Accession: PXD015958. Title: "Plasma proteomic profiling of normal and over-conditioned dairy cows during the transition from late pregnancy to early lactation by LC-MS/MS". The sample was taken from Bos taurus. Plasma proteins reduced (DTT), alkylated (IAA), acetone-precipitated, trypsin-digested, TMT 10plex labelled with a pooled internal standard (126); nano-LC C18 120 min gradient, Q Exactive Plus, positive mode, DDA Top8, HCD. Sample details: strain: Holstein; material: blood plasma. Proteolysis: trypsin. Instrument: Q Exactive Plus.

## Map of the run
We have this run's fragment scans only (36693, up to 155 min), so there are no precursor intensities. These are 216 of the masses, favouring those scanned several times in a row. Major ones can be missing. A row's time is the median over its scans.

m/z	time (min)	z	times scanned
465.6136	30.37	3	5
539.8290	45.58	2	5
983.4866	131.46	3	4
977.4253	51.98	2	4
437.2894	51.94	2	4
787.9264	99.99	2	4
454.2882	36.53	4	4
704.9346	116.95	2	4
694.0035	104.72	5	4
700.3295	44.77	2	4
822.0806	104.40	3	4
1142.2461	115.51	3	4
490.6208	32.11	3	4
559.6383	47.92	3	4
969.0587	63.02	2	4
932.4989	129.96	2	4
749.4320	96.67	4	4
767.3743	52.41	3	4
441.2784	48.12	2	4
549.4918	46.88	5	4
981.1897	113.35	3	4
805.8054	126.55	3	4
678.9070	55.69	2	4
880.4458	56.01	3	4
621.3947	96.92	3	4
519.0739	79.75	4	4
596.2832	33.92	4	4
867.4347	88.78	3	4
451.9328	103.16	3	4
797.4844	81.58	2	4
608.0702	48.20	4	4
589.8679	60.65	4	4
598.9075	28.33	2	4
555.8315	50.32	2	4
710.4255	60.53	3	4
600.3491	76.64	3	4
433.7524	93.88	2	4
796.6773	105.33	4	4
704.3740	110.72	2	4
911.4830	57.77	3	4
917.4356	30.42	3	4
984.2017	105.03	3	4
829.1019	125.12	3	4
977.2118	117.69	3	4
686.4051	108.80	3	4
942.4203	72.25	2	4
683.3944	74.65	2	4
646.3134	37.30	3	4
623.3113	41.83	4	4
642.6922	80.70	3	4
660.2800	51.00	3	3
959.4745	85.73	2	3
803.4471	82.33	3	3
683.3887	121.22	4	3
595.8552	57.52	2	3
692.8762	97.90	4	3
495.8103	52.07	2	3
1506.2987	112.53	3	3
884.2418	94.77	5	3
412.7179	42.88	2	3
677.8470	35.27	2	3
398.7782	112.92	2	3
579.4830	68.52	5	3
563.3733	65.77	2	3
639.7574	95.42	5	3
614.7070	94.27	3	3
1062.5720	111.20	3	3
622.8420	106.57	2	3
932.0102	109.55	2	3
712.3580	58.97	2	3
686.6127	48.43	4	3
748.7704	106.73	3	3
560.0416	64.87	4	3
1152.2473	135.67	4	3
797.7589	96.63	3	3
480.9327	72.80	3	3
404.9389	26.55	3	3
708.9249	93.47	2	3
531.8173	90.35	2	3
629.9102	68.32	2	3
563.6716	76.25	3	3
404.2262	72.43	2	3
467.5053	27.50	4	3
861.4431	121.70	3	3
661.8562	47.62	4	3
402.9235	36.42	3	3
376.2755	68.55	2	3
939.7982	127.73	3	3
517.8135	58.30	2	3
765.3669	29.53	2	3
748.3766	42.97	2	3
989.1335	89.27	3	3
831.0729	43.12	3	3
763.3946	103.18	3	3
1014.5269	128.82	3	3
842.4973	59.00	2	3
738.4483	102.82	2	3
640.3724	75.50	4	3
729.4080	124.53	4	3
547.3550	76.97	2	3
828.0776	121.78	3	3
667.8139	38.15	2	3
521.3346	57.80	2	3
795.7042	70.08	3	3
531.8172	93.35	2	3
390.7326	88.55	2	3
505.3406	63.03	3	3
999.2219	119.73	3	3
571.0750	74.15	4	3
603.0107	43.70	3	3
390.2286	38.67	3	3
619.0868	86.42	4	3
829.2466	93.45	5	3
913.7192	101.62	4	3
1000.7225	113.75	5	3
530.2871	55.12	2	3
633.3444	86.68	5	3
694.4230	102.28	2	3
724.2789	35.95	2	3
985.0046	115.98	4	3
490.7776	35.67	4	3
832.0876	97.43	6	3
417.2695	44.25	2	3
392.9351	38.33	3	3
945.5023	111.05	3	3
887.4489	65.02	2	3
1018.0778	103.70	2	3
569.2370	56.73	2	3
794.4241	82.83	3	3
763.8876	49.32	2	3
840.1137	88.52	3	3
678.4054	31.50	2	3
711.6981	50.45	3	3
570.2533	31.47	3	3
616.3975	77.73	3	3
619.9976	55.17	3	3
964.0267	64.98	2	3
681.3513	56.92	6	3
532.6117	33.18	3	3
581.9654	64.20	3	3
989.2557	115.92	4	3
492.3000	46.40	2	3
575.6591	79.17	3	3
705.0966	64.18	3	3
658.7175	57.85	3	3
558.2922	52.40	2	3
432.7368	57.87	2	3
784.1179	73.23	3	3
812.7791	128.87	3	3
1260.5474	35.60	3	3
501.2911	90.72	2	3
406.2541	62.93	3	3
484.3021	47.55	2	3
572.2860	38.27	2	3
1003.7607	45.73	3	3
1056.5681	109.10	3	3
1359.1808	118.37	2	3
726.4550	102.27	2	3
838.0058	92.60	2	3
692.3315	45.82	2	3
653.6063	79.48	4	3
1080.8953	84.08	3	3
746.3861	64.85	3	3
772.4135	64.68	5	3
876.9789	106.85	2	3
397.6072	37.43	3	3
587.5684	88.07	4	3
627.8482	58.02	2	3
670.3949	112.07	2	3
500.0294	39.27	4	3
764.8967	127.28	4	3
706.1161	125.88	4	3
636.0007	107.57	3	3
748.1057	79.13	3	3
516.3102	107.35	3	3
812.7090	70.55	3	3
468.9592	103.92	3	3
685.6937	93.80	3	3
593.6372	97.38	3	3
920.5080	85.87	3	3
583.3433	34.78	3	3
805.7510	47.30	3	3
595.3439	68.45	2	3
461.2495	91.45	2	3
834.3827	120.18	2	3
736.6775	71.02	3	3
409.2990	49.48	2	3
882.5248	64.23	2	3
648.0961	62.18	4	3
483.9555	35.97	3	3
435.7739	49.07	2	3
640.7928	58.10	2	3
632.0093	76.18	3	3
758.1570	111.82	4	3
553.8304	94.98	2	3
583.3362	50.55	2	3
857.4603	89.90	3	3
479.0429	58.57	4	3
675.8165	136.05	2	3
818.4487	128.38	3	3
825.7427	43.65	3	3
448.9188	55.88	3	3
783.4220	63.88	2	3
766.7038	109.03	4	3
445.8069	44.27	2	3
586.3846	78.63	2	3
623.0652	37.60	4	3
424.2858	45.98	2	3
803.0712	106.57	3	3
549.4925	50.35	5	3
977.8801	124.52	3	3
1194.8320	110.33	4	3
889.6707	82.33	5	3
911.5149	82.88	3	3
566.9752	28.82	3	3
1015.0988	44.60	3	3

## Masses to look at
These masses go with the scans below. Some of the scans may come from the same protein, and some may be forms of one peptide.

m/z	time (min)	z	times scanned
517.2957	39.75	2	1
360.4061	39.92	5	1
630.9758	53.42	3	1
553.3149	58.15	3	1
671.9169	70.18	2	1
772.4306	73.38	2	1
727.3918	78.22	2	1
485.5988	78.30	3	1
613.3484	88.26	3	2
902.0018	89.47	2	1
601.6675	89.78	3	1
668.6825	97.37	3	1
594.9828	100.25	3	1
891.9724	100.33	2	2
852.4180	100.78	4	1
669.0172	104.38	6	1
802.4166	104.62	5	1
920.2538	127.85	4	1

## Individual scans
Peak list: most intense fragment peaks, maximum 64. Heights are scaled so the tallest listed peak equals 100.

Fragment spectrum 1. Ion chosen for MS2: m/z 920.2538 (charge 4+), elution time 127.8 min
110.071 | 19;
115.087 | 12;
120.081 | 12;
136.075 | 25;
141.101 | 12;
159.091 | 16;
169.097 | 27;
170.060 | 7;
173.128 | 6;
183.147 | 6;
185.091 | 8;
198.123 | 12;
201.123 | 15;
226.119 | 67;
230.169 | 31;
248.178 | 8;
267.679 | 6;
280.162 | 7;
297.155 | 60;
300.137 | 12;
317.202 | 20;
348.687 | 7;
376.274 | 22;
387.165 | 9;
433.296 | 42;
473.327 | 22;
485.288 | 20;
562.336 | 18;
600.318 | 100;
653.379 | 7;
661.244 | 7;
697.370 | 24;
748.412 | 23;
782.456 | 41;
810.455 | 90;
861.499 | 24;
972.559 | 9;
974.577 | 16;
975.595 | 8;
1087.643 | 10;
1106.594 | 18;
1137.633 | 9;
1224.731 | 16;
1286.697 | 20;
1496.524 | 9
Matched peaks: 376.274 [y1 +K[+229.1629]]; 433.296 [y2 +G]; 562.336 [y3 +E]; 748.412 [y4 +W]; 861.499 [y5 +L]; 974.577 [y6 +L]; 1224.731 [y8 +HL]; 972.559 [y15++]; 1286.697 [y21++]; 317.202 [b1 +[+229.1629]-S]; 485.288 [b3 +PA]; 600.318 [b4 +D]; 697.370 [b5 +P]; 810.455 [b6 +I]; 1106.594 [b9 +PQA]; 782.456 [a6]; 141.101 [internal-PA-CO]; 169.097 [internal-PA]; 173.128 [internal-SI-CO]; 198.123 [internal-PQ-CO]; 201.123 [internal-SI]; 226.119 [internal-PQ]; 297.155 [internal-PQA]; 300.137 [internal-PAM]; 387.165 [internal-PAMS]; 110.071 [H immonium]; 136.075 [Y immonium]; 159.091 [W immonium]; 230.169 [cleaved tag]
Plausible peptides:
* [+229.1629]-SPADPIPQAPAMSIETTAYGLLHLLLWEGK[+229.1629]	90%
Source protein: Complement C4 (C4, P01030)

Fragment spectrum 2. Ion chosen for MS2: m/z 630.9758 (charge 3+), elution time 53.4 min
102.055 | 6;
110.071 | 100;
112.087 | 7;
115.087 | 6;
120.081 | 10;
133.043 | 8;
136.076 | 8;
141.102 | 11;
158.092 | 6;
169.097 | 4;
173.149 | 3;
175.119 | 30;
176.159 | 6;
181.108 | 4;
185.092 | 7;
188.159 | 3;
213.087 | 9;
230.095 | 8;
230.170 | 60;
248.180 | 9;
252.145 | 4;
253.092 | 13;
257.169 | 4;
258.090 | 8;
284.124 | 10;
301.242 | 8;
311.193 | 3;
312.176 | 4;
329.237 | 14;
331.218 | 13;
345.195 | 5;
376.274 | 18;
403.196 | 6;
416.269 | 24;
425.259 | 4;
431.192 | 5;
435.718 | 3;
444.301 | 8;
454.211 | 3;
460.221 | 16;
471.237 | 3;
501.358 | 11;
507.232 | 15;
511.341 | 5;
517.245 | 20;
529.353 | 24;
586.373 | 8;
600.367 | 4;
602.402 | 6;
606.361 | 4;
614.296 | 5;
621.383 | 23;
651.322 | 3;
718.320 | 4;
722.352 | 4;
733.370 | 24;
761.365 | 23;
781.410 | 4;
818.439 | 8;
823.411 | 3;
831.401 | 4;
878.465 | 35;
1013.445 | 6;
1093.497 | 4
Matched peaks: 175.119 [y1 +R]; 312.176 [y2 +H]; 425.259 [y3 +I]; 621.383 [y5 +PV]; 311.193 [y5++]; 781.410 [y6 +C[+57.0215]]; 878.465 [y7 +P]; 345.195 [b1 +[+229.1629]-D]; 460.221 [b2 +D]; 517.245 [b3 +G]; 614.296 [b4 +P]; 761.365 [b5 +F]; 1013.445 [b7 +HD]; 507.232 [b7++]; 158.092 [y1-NH3]; 733.370 [a5]; 185.092 [internal-DP-CO]; 213.087 [internal-DP]; 230.095 [internal-PC[+57.0215]-CO]; 253.092 [internal-HD]; 258.090 [internal-PC[+57.0215]]; 454.211 [internal-PC[+57.0215]PV]; 110.071 [H immonium]; 112.087 [R-NH3 immonium]; 120.081 [F immonium]; 133.043 [C(cam) immonium]; 230.170 [cleaved tag]
Plausible peptides:
* [+229.1629]-DDGPFHDPC[+57.0215]PVIHR	99%
Source protein: Complement C4 (C4, P01030)

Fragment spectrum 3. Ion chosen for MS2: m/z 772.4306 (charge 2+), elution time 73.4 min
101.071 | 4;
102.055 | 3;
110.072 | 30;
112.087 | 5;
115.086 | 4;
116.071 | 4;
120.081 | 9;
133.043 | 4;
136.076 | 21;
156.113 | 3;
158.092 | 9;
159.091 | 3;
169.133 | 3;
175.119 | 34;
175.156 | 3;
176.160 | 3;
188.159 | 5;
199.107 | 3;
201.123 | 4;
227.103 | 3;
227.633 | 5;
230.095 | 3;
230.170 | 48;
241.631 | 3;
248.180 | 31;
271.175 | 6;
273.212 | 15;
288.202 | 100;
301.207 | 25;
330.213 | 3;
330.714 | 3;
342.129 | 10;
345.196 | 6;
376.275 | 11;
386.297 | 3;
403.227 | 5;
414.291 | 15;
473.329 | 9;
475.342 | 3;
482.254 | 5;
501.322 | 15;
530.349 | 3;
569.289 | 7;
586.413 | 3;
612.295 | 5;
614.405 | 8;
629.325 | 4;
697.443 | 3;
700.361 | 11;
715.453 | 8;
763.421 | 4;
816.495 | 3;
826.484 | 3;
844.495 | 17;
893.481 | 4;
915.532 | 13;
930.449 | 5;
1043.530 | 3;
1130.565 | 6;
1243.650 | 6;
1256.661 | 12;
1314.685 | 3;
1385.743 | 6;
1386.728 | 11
Matched peaks: 175.119 [y1 +R]; 288.202 [y2 +L]; 403.227 [y3 +D]; 629.325 [y5 +PE]; 700.361 [y6 +A]; 930.449 [y8 +TE]; 1043.530 [y9 +L]; 1130.565 [y10 +S]; 1243.650 [y11 +L]; 301.207 [b1 +[+229.1629]-A]; 414.291 [b2 +L]; 501.322 [b3 +S]; 614.405 [b4 +L]; 715.453 [b5 +T]; 844.495 [b6 +E]; 915.532 [b7 +A]; 1256.661 [b10 +PED]; 158.092 [y1-NH3]; 271.175 [y2-NH3]; 612.295 [y5-NH3]; 697.443 [b5-H2O]; 826.484 [b6-H2O]; 273.212 [a1]; 386.297 [a2]; 473.329 [a3]; 586.413 [a4]; 816.495 [a6]; 763.421 [prec-H2O++]; 199.107 [internal-PE-CO]; 201.123 [internal-LS]; 227.103 [internal-PE]; 342.129 [internal-PED]; 102.055 [E immonium]; 112.087 [R-NH3 immonium]; 230.170 [cleaved tag]
Plausible peptides:
* [+229.1629]-ALSLTEAPEDLR	99%
Source protein: Complement C4 (C4, P01030)

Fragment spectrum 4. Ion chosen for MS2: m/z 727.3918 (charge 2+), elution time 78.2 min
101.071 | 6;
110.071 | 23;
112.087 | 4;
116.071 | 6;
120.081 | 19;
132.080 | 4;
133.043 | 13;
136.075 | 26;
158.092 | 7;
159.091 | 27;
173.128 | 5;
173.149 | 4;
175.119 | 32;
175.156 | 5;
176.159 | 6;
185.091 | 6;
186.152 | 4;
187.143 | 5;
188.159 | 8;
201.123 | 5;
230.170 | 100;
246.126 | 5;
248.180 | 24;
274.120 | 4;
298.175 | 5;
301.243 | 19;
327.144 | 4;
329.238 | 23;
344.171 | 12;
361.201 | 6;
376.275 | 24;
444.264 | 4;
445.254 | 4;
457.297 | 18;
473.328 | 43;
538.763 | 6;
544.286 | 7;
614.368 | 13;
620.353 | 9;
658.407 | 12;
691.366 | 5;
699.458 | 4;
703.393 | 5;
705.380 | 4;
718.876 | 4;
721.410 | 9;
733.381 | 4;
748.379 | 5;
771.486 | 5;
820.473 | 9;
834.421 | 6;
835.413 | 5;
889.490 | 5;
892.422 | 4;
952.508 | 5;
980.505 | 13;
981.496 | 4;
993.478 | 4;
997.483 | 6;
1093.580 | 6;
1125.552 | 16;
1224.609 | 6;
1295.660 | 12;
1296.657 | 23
Matched peaks: 175.119 [y1 +R]; 361.201 [y2 +W]; 733.381 [y5 +VC[+57.0215]I]; 834.421 [y6 +T]; 997.483 [y7 +Y]; 1125.552 [y8 +Q]; 329.238 [b1 +[+229.1629]-V]; 457.297 [b2 +Q]; 620.353 [b3 +Y]; 721.410 [b4 +T]; 820.473 [b5 +V]; 980.505 [b6 +C[+57.0215]]; 1093.580 [b7 +I]; 158.092 [y1-NH3]; 344.171 [y2-NH3]; 703.393 [b4-H2O]; 301.243 [a1]; 952.508 [a6]; 718.876 [prec-NH3++]; 101.071 [Q immonium]; 112.087 [R-NH3 immonium]; 133.043 [C(cam) immonium]; 136.075 [Y immonium]; 159.091 [W immonium]; 230.170 [cleaved tag]
Plausible peptides:
* [+229.1629]-VQYTVC[+57.0215]IWR	99%
Source protein: Complement C4 (C4, P01030)

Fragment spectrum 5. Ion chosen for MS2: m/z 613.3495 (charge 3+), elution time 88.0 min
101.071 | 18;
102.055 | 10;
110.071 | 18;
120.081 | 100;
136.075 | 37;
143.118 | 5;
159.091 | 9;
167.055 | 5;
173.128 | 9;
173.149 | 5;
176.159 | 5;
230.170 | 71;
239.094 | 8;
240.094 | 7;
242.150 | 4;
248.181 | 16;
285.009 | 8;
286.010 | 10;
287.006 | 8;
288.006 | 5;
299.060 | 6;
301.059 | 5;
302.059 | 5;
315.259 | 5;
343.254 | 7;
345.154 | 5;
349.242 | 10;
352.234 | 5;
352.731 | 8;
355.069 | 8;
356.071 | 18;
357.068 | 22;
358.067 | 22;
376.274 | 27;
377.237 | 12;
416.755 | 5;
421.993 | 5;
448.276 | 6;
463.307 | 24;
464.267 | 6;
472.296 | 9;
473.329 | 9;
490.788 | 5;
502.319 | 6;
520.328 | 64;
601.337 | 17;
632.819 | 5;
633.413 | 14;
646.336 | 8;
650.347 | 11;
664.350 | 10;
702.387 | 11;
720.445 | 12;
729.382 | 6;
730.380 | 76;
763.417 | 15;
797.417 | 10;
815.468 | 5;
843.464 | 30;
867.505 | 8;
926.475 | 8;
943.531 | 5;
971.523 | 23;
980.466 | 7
Matched peaks: 376.274 [y1 +K[+229.1629]]; 463.307 [y2 +S]; 520.328 [y3 +G]; 633.413 [y4 +L]; 720.445 [y5 +S]; 867.505 [y6 +F]; 343.254 [b1 +[+229.1629]-L]; 472.296 [b2 +E]; 601.337 [b3 +E]; 730.380 [b4 +E]; 843.464 [b5 +L]; 971.523 [b6 +Q]; 502.319 [y3-H2O]; 315.259 [a1]; 702.387 [a4]; 815.468 [a5]; 943.531 [a6]; 242.150 [internal-LQ]; 101.071 [Q immonium]; 102.055 [E immonium]; 120.081 [F immonium]; 230.170 [cleaved tag]
Plausible peptides:
* [+229.1629]-LEEELQFSLGSK[+229.1629]	99%
Source protein: Complement C4 (C4, P01030)

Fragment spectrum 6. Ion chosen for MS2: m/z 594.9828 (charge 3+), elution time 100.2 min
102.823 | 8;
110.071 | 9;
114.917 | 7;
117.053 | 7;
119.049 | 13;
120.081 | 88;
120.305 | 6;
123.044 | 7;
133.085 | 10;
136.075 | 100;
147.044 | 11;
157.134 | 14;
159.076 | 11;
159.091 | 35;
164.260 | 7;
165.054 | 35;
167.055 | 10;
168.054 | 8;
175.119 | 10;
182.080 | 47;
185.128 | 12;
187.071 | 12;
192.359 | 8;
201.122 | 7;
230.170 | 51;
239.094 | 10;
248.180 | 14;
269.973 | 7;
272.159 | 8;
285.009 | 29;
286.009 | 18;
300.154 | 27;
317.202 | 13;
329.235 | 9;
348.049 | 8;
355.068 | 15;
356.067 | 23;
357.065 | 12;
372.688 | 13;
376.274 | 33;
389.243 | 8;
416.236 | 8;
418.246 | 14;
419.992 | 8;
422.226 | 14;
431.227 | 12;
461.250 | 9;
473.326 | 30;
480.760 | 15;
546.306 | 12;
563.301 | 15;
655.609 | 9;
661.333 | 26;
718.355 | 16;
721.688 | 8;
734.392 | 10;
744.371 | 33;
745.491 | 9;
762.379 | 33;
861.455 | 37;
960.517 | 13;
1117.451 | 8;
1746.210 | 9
Matched peaks: 182.080 [y1 +Y]; 317.202 [b1 +[+229.1629]-S]; 418.246 [b2 +T]; 546.306 [b3 +Q]; 661.333 [b4 +D]; 762.379 [b5 +T]; 861.455 [b6 +V]; 960.517 [b7 +V]; 744.371 [b5-H2O]; 272.159 [internal-ALS]; 300.154 [internal-ALD]; 136.075 [Y immonium]; 230.170 [cleaved tag]
Plausible peptides:
* [+229.1629]-STQDTVVALDALSAY	99%
Source protein: Complement C4 (C4, P01030)

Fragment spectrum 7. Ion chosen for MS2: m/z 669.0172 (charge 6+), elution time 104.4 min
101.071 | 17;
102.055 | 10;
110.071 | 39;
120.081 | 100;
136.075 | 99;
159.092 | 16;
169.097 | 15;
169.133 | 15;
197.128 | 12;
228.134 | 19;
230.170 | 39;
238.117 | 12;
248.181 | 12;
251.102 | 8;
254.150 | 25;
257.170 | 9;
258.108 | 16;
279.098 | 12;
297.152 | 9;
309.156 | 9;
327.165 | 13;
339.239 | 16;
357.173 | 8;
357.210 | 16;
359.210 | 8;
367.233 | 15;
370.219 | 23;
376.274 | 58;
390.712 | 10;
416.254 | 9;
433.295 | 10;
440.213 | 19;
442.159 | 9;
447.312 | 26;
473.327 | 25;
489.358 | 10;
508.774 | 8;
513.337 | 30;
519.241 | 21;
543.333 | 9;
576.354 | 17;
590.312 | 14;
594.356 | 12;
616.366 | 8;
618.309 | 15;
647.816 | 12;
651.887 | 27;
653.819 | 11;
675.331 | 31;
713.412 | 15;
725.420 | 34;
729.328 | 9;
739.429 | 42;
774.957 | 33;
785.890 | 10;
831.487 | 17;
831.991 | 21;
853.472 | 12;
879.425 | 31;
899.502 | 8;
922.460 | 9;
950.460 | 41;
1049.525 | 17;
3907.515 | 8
Matched peaks: 376.274 [y1 +K[+229.1629]]; 513.337 [y2 +H]; 257.170 [y2++]; 739.429 [y4 +PE]; 370.219 [y4++]; 853.472 [y5 +N]; 508.774 [y6++ +Y]; 590.312 [y7++ +Y]; 647.816 [y8++ +D]; 785.890 [y10++ +LY]; 359.210 [b1 +[+229.1629]-E]; 519.241 [b2 +C[+57.0215]]; 618.309 [b3 +V]; 675.331 [b4 +G]; 879.425 [b6 +FG]; 950.460 [b7 +A]; 1049.525 [b8 +V]; 922.460 [a7]; 169.097 [internal-PA]; 169.133 [internal-VP-CO]; 197.128 [internal-VP]; 228.134 [internal-VQ]; 251.102 [internal-YD-CO]; 254.150 [internal-PVG]; 258.108 [internal-QE]; 279.098 [internal-YD]; 327.165 [internal-PASA]; 367.233 [internal-PVGL]; 442.159 [internal-YDY]; 594.356 [internal-PVGLVQ]; 101.071 [Q immonium]; 102.055 [E immonium]; 110.071 [H immonium]; 120.081 [F immonium]; 136.075 [Y immonium]; 230.170 [cleaved tag]
Plausible peptides:
* [+229.1629]-EC[+57.0215]VGFGAVQEVPVGLVQPASAILYDYYNPEHK[+229.1629] selected as M+1	90%
Source protein: Complement C4 (C4, P01030)

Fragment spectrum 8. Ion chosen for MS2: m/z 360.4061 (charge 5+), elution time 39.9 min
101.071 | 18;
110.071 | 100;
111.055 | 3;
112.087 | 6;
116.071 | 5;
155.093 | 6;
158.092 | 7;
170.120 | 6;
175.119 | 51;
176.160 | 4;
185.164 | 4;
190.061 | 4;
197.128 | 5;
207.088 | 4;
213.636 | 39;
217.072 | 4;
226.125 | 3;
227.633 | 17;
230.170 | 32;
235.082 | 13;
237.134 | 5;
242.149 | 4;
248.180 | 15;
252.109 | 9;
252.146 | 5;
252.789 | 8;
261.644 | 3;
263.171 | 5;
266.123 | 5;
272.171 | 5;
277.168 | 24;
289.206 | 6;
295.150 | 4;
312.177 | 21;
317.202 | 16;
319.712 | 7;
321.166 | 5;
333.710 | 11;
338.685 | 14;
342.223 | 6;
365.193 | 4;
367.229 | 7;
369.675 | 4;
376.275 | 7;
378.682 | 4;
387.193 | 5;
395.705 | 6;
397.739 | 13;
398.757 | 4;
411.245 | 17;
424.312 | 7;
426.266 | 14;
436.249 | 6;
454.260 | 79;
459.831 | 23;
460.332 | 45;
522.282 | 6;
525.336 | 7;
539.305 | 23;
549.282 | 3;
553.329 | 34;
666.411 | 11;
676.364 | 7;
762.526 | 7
Matched peaks: 175.119 [y1 +R]; 312.177 [y2 +H]; 411.245 [y3 +V]; 539.305 [y4 +Q]; 676.364 [y5 +H]; 338.685 [y5++]; 226.125 [y5+++]; 395.705 [y6++ +N]; 317.202 [b1 +[+229.1629]-S]; 454.260 [b2 +H]; 227.633 [b2++]; 553.329 [b3 +V]; 277.168 [b3++]; 666.411 [b4 +L]; 333.710 [b4++]; 397.739 [b5++ +Q]; 158.092 [y1-NH3]; 295.150 [y2-NH3]; 522.282 [y4-NH3]; 261.644 [y4-NH3++]; 387.193 [y6-NH3++]; 436.249 [b2-H2O]; 289.206 [a1]; 426.266 [a2]; 525.336 [a3]; 237.134 [internal-HV]; 242.149 [internal-LQ]; 252.109 [internal-NH]; 266.123 [internal-HQ]; 365.193 [internal-HQV]; 101.071 [Q immonium]; 110.071 [H immonium]; 112.087 [R-NH3 immonium]; 230.170 [cleaved tag]
Plausible peptides:
* [+229.1629]-SHVLQLTNHQVHR	99%
Source protein: Complement C4 (C4, P01030)

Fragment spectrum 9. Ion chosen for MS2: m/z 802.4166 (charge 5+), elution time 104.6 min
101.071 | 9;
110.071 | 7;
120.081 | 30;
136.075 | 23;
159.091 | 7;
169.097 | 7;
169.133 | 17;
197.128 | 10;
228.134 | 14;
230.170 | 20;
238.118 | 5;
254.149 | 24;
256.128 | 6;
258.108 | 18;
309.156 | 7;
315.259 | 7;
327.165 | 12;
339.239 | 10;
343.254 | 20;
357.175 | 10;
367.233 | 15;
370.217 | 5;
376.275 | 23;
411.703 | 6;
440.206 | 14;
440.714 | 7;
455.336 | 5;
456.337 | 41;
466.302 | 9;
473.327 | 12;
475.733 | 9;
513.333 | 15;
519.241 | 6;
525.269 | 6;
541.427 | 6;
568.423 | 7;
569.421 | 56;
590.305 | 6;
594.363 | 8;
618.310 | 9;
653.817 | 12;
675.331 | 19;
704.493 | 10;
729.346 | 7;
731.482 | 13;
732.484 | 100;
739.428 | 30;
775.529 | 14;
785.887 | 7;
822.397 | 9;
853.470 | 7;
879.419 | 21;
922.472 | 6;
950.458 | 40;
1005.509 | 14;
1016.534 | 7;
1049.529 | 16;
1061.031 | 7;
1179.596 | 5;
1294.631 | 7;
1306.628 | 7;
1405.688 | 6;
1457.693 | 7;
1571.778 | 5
Matched peaks: 376.275 [y1 +K[+229.1629]]; 513.333 [y2 +H]; 739.428 [y4 +PE]; 370.217 [y4++]; 853.470 [y5 +N]; 1016.534 [y6 +Y]; 1179.596 [y7 +Y]; 590.305 [y7++]; 1294.631 [y8 +D]; 1457.693 [y9 +Y]; 729.346 [y9++]; 785.887 [y10++ +L]; 1005.509 [y15++]; 519.241 [b2 +[+229.1629]-EC[+57.0215]]; 618.310 [b3 +V]; 675.331 [b4 +G]; 822.397 [b5 +F]; 879.419 [b6 +G]; 950.458 [b7 +A]; 1049.529 [b8 +V]; 1306.628 [b10 +QE]; 1405.688 [b11 +V]; 1061.031 [y16-NH3++]; 228.134 [internal-GAV]; 238.118 [internal-PAS-H2O]; 254.149 [internal-PVG]; 256.128 [internal-PAS]; 327.165 [internal-PASA]; 357.175 [internal-VQE]; 367.233 [internal-PVGL]; 466.302 [internal-PVGLV]; 594.363 [internal-PVGLVQ]; 101.071 [Q immonium]; 110.071 [H immonium]; 120.081 [F immonium]; 136.075 [Y immonium]; 230.170 [cleaved tag]
Plausible peptides:
* [+229.1629]-EC[+57.0215]VGFGAVQEVPVGLVQPASAILYDYYNPEHK[+229.1629]	99%
Source protein: Complement C4 (C4, P01030)

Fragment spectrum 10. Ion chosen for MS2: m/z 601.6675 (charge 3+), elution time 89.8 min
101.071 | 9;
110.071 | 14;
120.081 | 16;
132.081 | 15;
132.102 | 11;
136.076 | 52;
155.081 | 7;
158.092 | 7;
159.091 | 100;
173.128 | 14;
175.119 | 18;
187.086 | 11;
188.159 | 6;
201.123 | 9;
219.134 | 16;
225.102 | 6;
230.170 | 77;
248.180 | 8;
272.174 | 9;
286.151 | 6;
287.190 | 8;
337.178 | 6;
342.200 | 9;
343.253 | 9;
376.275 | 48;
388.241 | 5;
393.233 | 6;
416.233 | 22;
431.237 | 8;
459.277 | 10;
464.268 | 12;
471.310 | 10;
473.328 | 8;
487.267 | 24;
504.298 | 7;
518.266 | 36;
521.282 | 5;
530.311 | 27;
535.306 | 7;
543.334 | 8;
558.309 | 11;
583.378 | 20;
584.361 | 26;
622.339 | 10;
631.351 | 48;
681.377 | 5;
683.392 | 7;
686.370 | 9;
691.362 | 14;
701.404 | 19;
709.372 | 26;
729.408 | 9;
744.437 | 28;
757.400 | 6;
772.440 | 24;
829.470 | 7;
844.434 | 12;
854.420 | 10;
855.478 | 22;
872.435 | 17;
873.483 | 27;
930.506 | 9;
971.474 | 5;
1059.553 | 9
Matched peaks: 175.119 [y1 +R]; 431.237 [y3 +QQ]; 518.266 [y4 +S]; 631.351 [y5 +L]; 744.437 [y6 +L]; 930.506 [y7 +W]; 343.253 [b1 +[+229.1629]-L]; 471.310 [b2 +Q]; 701.404 [b4 +ET]; 772.440 [b5 +A]; 873.483 [b6 +T]; 1059.553 [b7 +W]; 158.092 [y1-NH3]; 286.151 [y2-NH3]; 683.392 [b4-H2O]; 855.478 [b6-H2O]; 101.071 [Q immonium]; 159.091 [W immonium]; 230.170 [cleaved tag]
Plausible peptides:
* [+229.1629]-LQETATWLLSQQR	99%
Source protein: Complement C4 (C4, P01030)

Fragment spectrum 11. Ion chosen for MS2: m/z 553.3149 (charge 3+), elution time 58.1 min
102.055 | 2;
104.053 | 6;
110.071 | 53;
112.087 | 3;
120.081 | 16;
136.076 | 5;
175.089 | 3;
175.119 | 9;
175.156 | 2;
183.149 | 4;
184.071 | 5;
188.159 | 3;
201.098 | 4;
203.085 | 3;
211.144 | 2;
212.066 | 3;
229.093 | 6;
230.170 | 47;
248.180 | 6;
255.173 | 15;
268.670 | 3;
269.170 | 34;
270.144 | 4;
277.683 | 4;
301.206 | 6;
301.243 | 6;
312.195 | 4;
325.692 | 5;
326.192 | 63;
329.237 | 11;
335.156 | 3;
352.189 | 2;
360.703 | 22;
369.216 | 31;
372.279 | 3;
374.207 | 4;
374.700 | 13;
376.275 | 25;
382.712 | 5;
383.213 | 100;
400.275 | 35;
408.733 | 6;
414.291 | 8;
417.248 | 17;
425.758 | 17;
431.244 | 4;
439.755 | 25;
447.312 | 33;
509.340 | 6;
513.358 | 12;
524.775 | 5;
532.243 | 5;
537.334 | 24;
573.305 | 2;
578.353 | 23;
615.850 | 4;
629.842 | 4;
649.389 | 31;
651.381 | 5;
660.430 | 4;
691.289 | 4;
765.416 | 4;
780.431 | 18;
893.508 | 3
Matched peaks: 376.275 [y1 +K[+229.1629]]; 447.312 [y2 +A]; 578.353 [y3 +M]; 649.389 [y4 +A]; 780.431 [y5 +M]; 893.508 [y6 +L]; 329.237 [b1 +[+229.1629]-V]; 400.275 [b2 +A]; 537.334 [b3 +H]; 269.170 [b3++]; 651.381 [b4 +N]; 326.192 [b4++]; 765.416 [b5 +N]; 383.213 [b5++]; 439.755 [b6++ +L]; 374.207 [b5-H2O++]; 374.700 [b5-NH3++]; 431.244 [b6-NH3++]; 301.243 [a1]; 372.279 [a2]; 509.340 [a3]; 175.089 [internal-MA-CO]; 201.098 [internal-NN-CO]; 203.085 [internal-MA]; 229.093 [internal-NN]; 104.053 [M immonium]; 110.071 [H immonium]; 230.170 [cleaved tag]
Plausible peptides:
* [+229.1629]-VAHNNLMAMAK[+229.1629]	99%
Source protein: Complement C4 (C4, P01030)

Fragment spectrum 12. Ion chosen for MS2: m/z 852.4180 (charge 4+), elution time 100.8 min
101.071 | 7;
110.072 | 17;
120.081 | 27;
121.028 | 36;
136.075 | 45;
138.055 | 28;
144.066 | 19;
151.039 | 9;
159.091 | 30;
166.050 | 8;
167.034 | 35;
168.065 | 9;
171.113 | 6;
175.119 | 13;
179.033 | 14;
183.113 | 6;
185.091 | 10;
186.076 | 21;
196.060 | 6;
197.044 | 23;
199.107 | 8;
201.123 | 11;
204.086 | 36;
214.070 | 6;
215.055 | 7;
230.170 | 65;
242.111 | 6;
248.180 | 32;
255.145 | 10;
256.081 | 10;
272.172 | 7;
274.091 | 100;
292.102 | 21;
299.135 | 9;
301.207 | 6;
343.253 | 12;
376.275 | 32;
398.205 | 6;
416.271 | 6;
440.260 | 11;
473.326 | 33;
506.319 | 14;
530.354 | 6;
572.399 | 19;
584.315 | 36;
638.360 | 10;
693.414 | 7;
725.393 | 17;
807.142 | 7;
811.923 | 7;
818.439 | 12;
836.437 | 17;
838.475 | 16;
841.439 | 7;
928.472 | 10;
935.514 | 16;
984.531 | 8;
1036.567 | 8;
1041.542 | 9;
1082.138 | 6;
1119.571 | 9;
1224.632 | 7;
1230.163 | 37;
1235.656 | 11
Matched peaks: 175.119 [y1 +R]; 272.172 [y2 +P]; 440.260 [y4 +PA]; 638.360 [y6 +PT]; 725.393 [y7 +S]; 838.475 [y8 +L]; 1235.656 [y12]; 343.253 [b1 +[+229.1629]-L]; 506.319 [b2 +Y]; 935.514 [b6]; 1036.567 [b7 +T]; 1224.632 [b9 +TS]; 255.145 [y2-NH3]; 818.439 [b5-H2O]; 138.055 [HexNAc fragment oxonium]; 144.066 [HexNAc fragment oxonium]; 168.065 [HexNAc-2H2O oxonium]; 186.076 [HexNAc-H2O oxonium]; 204.086 [HexNAc oxonium]; 274.091 [NeuAc-H2O oxonium]; 292.102 [NeuAc oxonium]; 1230.163 [Y0++]; 171.113 [internal-PT-CO]; 183.113 [internal-VT-H2O]; 185.091 [internal-SP]; 199.107 [internal-PT]; 201.123 [internal-VT]; 299.135 [internal-PSN]; 398.205 [internal-PSNV]; 136.075 [Y immonium]; 159.091 [W immonium]; 230.170 [cleaved tag]
Plausible peptides:
* [+229.1629]-LYWGSVTTSPSNVLSPTPAPR + O-linked sugar of composition HexNAc1Hex1NeuAc2 (+947.323 Da) (site open)	90%
Source protein: Complement C4 (C4, P01030)

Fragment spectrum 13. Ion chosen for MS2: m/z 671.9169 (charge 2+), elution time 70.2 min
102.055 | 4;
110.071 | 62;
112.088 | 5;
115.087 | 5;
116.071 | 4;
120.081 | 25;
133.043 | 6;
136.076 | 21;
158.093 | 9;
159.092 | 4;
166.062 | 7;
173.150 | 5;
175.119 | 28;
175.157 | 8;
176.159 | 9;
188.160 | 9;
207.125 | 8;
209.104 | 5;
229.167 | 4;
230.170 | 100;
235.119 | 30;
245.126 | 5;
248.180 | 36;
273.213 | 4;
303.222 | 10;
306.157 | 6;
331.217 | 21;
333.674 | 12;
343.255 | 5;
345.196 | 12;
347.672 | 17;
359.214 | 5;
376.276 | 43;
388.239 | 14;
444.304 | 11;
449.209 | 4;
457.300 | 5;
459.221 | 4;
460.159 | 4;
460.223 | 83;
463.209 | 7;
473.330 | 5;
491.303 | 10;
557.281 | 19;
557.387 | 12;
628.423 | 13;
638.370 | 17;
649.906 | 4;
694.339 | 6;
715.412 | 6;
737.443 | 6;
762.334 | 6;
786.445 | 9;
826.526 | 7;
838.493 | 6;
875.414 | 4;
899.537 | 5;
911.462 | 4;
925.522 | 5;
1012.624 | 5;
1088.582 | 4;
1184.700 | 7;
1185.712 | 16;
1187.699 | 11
Matched peaks: 175.119 [y1 +R]; 715.412 [y7]; 786.445 [y8 +A]; 899.537 [y9 +L]; 1012.624 [y10 +L]; 331.217 [b1 +[+229.1629]-T]; 444.304 [b2 +L]; 557.387 [b3 +L]; 628.423 [b4 +A]; 826.526 [b6 +PT]; 158.093 [y1-NH3]; 245.126 [y2-NH3]; 303.222 [a1]; 112.088 [R-NH3 immonium]; 230.170 [cleaved tag]
Plausible peptides:
* [+229.1629]-TLLAPTLAASR	99%
Source protein: Complement C4 (C4, P01030)

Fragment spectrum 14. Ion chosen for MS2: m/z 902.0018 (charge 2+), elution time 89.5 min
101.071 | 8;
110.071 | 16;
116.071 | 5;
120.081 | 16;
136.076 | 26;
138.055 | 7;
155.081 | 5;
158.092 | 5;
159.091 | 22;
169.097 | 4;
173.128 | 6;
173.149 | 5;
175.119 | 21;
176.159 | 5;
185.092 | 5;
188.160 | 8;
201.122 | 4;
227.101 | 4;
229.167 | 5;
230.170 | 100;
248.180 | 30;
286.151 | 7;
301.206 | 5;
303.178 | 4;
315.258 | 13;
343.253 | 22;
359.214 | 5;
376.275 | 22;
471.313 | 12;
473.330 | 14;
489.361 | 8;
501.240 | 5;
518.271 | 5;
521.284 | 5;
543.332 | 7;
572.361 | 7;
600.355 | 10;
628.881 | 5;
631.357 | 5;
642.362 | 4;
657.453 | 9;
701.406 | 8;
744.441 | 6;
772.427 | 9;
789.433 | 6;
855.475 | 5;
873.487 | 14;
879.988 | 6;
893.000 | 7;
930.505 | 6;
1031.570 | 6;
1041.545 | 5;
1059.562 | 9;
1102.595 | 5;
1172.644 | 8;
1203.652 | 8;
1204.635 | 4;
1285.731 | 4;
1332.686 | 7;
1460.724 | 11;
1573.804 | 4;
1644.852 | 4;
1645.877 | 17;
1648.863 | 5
The same neutral mass as scan 10, at another charge and at about the same time. The peaks in common include scan 10's b5, b6, b7, y1, y4, y5, y6 and y7.
Matched peaks: 175.119 [y1 +R]; 303.178 [y2 +Q]; 518.271 [y4 +SQ]; 631.357 [y5 +L]; 744.441 [y6 +L]; 930.505 [y7 +W]; 1031.570 [y8 +T]; 1102.595 [y9 +A]; 1203.652 [y10 +T]; 1332.686 [y11 +E]; 1460.724 [y12 +Q]; 343.253 [b1 +[+229.1629]-L]; 471.313 [b2 +Q]; 600.355 [b3 +E]; 701.406 [b4 +T]; 772.427 [b5 +A]; 873.487 [b6 +T]; 1059.562 [b7 +W]; 1172.644 [b8 +L]; 1285.731 [b9 +L]; 158.092 [y1-NH3]; 286.151 [y2-NH3]; 501.240 [y4-NH3]; 855.475 [b6-H2O]; 1041.545 [b7-H2O]; 315.258 [a1]; 572.361 [a3]; 893.000 [prec-H2O++]; 101.071 [Q immonium]; 159.091 [W immonium]; 230.170 [cleaved tag]
Plausible peptides:
* [+229.1629]-LQETATWLLSQQR	99%
Source protein: Complement C4 (C4, P01030)

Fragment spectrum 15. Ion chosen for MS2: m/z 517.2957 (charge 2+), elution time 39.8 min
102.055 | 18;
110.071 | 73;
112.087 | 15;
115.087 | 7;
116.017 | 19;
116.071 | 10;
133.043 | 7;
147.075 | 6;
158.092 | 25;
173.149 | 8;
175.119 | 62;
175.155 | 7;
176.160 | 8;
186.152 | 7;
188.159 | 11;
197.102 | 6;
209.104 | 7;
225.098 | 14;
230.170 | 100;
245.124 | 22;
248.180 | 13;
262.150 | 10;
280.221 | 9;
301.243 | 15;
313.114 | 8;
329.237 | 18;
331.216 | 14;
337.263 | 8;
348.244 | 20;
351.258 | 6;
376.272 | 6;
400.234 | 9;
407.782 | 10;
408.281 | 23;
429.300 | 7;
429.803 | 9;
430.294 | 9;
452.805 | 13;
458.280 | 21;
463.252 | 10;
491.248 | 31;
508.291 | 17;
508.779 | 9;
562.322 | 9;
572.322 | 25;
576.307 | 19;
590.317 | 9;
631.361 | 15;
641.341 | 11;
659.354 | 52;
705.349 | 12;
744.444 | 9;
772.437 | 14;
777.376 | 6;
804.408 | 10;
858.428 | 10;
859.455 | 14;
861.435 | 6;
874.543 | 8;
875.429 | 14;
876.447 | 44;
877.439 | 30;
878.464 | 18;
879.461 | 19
Matched peaks: 175.119 [y1 +R]; 262.150 [y2 +S]; 576.307 [y5 +NSI]; 705.349 [y6 +E]; 329.237 [b1 +[+229.1629]-V]; 458.280 [b2 +E]; 572.322 [b3 +N]; 659.354 [b4 +S]; 772.437 [b5 +I]; 158.092 [y1-NH3]; 245.124 [y2-NH3]; 641.341 [b4-H2O]; 301.243 [a1]; 631.361 [a4]; 744.444 [a5]; 508.291 [prec-H2O++]; 508.779 [prec-NH3++]; 102.055 [E immonium]; 112.087 [R-NH3 immonium]; 230.170 [cleaved tag]
Plausible peptides:
* [+229.1629]-VENSISR	99%
Source protein: Complement C4 (C4, P01030)

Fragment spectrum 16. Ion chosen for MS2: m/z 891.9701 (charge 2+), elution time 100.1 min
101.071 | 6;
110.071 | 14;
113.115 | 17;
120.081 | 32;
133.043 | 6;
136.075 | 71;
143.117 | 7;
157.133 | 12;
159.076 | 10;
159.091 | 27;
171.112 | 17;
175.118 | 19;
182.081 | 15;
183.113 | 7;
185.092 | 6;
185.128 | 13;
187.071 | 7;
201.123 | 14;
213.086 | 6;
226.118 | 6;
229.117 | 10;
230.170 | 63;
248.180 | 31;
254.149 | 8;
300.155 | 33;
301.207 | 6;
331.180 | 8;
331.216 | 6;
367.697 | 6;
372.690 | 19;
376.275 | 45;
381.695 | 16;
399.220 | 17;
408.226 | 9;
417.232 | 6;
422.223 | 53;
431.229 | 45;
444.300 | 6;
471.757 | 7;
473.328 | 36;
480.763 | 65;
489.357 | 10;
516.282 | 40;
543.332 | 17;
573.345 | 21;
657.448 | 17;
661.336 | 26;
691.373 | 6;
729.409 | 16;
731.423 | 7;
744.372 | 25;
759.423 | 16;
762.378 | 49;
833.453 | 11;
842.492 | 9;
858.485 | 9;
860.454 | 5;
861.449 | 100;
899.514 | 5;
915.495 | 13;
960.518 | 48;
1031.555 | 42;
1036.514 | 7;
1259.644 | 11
Same neutral mass as scan 6, in a different charge state and at about the same time. Recurring here: that scan's b4, b5, b6, b7 and y1.
Matched peaks: 182.081 [y1 +Y]; 661.336 [b4]; 762.378 [b5 +T]; 861.449 [b6 +V]; 960.518 [b7 +V]; 1031.555 [b8 +A]; 744.372 [b5-H2O]; 833.453 [a6]; 300.155 [internal-ALD]; 399.220 [internal-VALD]; 101.071 [Q immonium]; 136.075 [Y immonium]; 230.170 [cleaved tag]
Plausible peptides:
* [+229.1629]-STQDTVVALDALSAY	98%
Source protein: Complement C4 (C4, P01030)

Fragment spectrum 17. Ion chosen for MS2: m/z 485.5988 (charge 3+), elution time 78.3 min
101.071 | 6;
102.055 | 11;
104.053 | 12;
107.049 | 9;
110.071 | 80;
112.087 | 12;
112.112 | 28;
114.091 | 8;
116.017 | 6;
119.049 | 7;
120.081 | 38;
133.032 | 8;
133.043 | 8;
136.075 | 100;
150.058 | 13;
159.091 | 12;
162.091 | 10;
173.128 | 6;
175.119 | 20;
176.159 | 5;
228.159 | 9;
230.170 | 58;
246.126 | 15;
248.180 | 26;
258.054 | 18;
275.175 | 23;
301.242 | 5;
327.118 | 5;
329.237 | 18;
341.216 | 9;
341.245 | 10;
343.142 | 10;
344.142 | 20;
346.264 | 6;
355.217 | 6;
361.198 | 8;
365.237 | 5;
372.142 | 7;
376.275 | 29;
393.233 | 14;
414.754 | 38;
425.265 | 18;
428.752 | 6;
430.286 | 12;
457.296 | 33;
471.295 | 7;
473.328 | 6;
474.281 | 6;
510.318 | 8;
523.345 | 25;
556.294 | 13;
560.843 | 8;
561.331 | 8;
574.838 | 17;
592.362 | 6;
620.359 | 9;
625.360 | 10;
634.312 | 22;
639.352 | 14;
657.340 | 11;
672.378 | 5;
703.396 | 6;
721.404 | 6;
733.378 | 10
Matched peaks: 175.119 [y1 +R]; 361.198 [y2 +W]; 474.281 [y3 +I]; 634.312 [y4 +C[+57.0215]]; 733.378 [y5 +V]; 329.237 [b1 +[+229.1629]-V]; 457.296 [b2 +Q]; 620.359 [b3 +Y]; 721.404 [b4 +T]; 703.396 [b4-H2O]; 301.242 [a1]; 592.362 [a3]; 101.071 [Q immonium]; 112.087 [R-NH3 immonium]; 133.043 [C(cam) immonium]; 136.075 [Y immonium]; 159.091 [W immonium]; 230.170 [cleaved tag]
Plausible peptides:
* [+229.1629]-VQYTVC[+57.0215]IWR selected as M+1	99%
Source protein: Complement C4 (C4, P01030)

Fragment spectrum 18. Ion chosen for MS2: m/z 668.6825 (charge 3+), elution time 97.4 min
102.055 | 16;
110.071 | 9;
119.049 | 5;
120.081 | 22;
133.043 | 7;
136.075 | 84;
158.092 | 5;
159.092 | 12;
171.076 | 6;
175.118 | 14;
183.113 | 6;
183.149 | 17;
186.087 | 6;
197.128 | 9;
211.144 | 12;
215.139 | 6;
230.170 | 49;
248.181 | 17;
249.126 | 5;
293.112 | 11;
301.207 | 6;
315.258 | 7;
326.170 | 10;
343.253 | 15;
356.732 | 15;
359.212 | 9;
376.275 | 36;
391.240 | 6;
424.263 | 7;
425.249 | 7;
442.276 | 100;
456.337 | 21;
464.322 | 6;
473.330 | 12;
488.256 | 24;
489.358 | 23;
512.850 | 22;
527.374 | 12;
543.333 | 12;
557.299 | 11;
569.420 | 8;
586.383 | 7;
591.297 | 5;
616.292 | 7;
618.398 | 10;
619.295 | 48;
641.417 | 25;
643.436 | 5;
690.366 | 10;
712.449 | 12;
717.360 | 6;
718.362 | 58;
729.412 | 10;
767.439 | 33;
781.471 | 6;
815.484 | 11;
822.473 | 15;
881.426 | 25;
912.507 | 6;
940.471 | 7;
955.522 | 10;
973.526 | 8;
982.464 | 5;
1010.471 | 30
Matched peaks: 175.118 [y1 +R]; 442.276 [y4 +PLG]; 557.299 [y5 +D]; 767.439 [y7 +PL]; 359.212 [b1 +[+229.1629]-E]; 488.256 [b2 +E]; 619.295 [b3 +M]; 718.362 [b4 +V]; 881.426 [b5 +Y]; 1010.471 [b6 +E]; 158.092 [y1-NH3]; 424.263 [y4-H2O]; 425.249 [y4-NH3]; 591.297 [a3]; 690.366 [a4]; 183.149 [internal-PL-CO]; 211.144 [internal-PL]; 293.112 [internal-YE]; 326.170 [internal-PLD]; 102.055 [E immonium]; 136.075 [Y immonium]; 230.170 [cleaved tag]
Plausible peptides:
* [+229.1629]-EEMVYELNPLDPLGR	99%
Source protein: Complement C4 (C4, P01030)

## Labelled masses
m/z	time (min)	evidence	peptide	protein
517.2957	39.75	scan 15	[+229.1629]-VENSISR	C4
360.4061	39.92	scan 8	[+229.1629]-SHVLQLTNHQVHR	C4
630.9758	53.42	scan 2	[+229.1629]-DDGPFHDPC[+57.0215]PVIHR	C4
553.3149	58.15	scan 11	[+229.1629]-VAHNNLMAMAK[+229.1629]	C4
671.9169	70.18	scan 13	[+229.1629]-TLLAPTLAASR	C4
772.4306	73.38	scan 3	[+229.1629]-ALSLTEAPEDLR	C4
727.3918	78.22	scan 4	[+229.1629]-VQYTVC[+57.0215]IWR	C4
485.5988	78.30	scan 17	[+229.1629]-VQYTVC[+57.0215]IWR selected as M+1	C4
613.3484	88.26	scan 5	[+229.1629]-LEEELQFSLGSK[+229.1629]	C4
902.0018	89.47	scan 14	[+229.1629]-LQETATWLLSQQR	C4
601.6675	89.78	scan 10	[+229.1629]-LQETATWLLSQQR	C4
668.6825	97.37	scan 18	[+229.1629]-EEMVYELNPLDPLGR	C4
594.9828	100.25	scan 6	[+229.1629]-STQDTVVALDALSAY	C4
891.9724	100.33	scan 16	[+229.1629]-STQDTVVALDALSAY	C4
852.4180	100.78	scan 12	[+229.1629]-LYWGSVTTSPSNVLSPTPAPR plus O-linked sugar of composition HexNAc1Hex1NeuAc2 (+947.323 Da), site not determined	C4
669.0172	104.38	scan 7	[+229.1629]-EC[+57.0215]VGFGAVQEVPVGLVQPASAILYDYYNPEHK[+229.1629] selected as M+1	C4
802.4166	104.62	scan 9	[+229.1629]-EC[+57.0215]VGFGAVQEVPVGLVQPASAILYDYYNPEHK[+229.1629]	C4
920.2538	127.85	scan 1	[+229.1629]-SPADPIPQAPAMSIETTAYGLLHLLLWEGK[+229.1629]	C4

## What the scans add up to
- Scans 1, 2, 3, 4, 5, 6, 7, 8, 9, 10, 11, 12, 13, 14, 15, 16, 17 and 18: 14 peptides of Complement C4 (C4, P01030). These scans cover residues 940-954, 1014-1024, 1098-1124, 1165-1171, 1196-1207, 1209-1219, 1225-1275, 1298-1312, 1338-1362, 1463-1471 and 1531-1562 of its 1741 residues.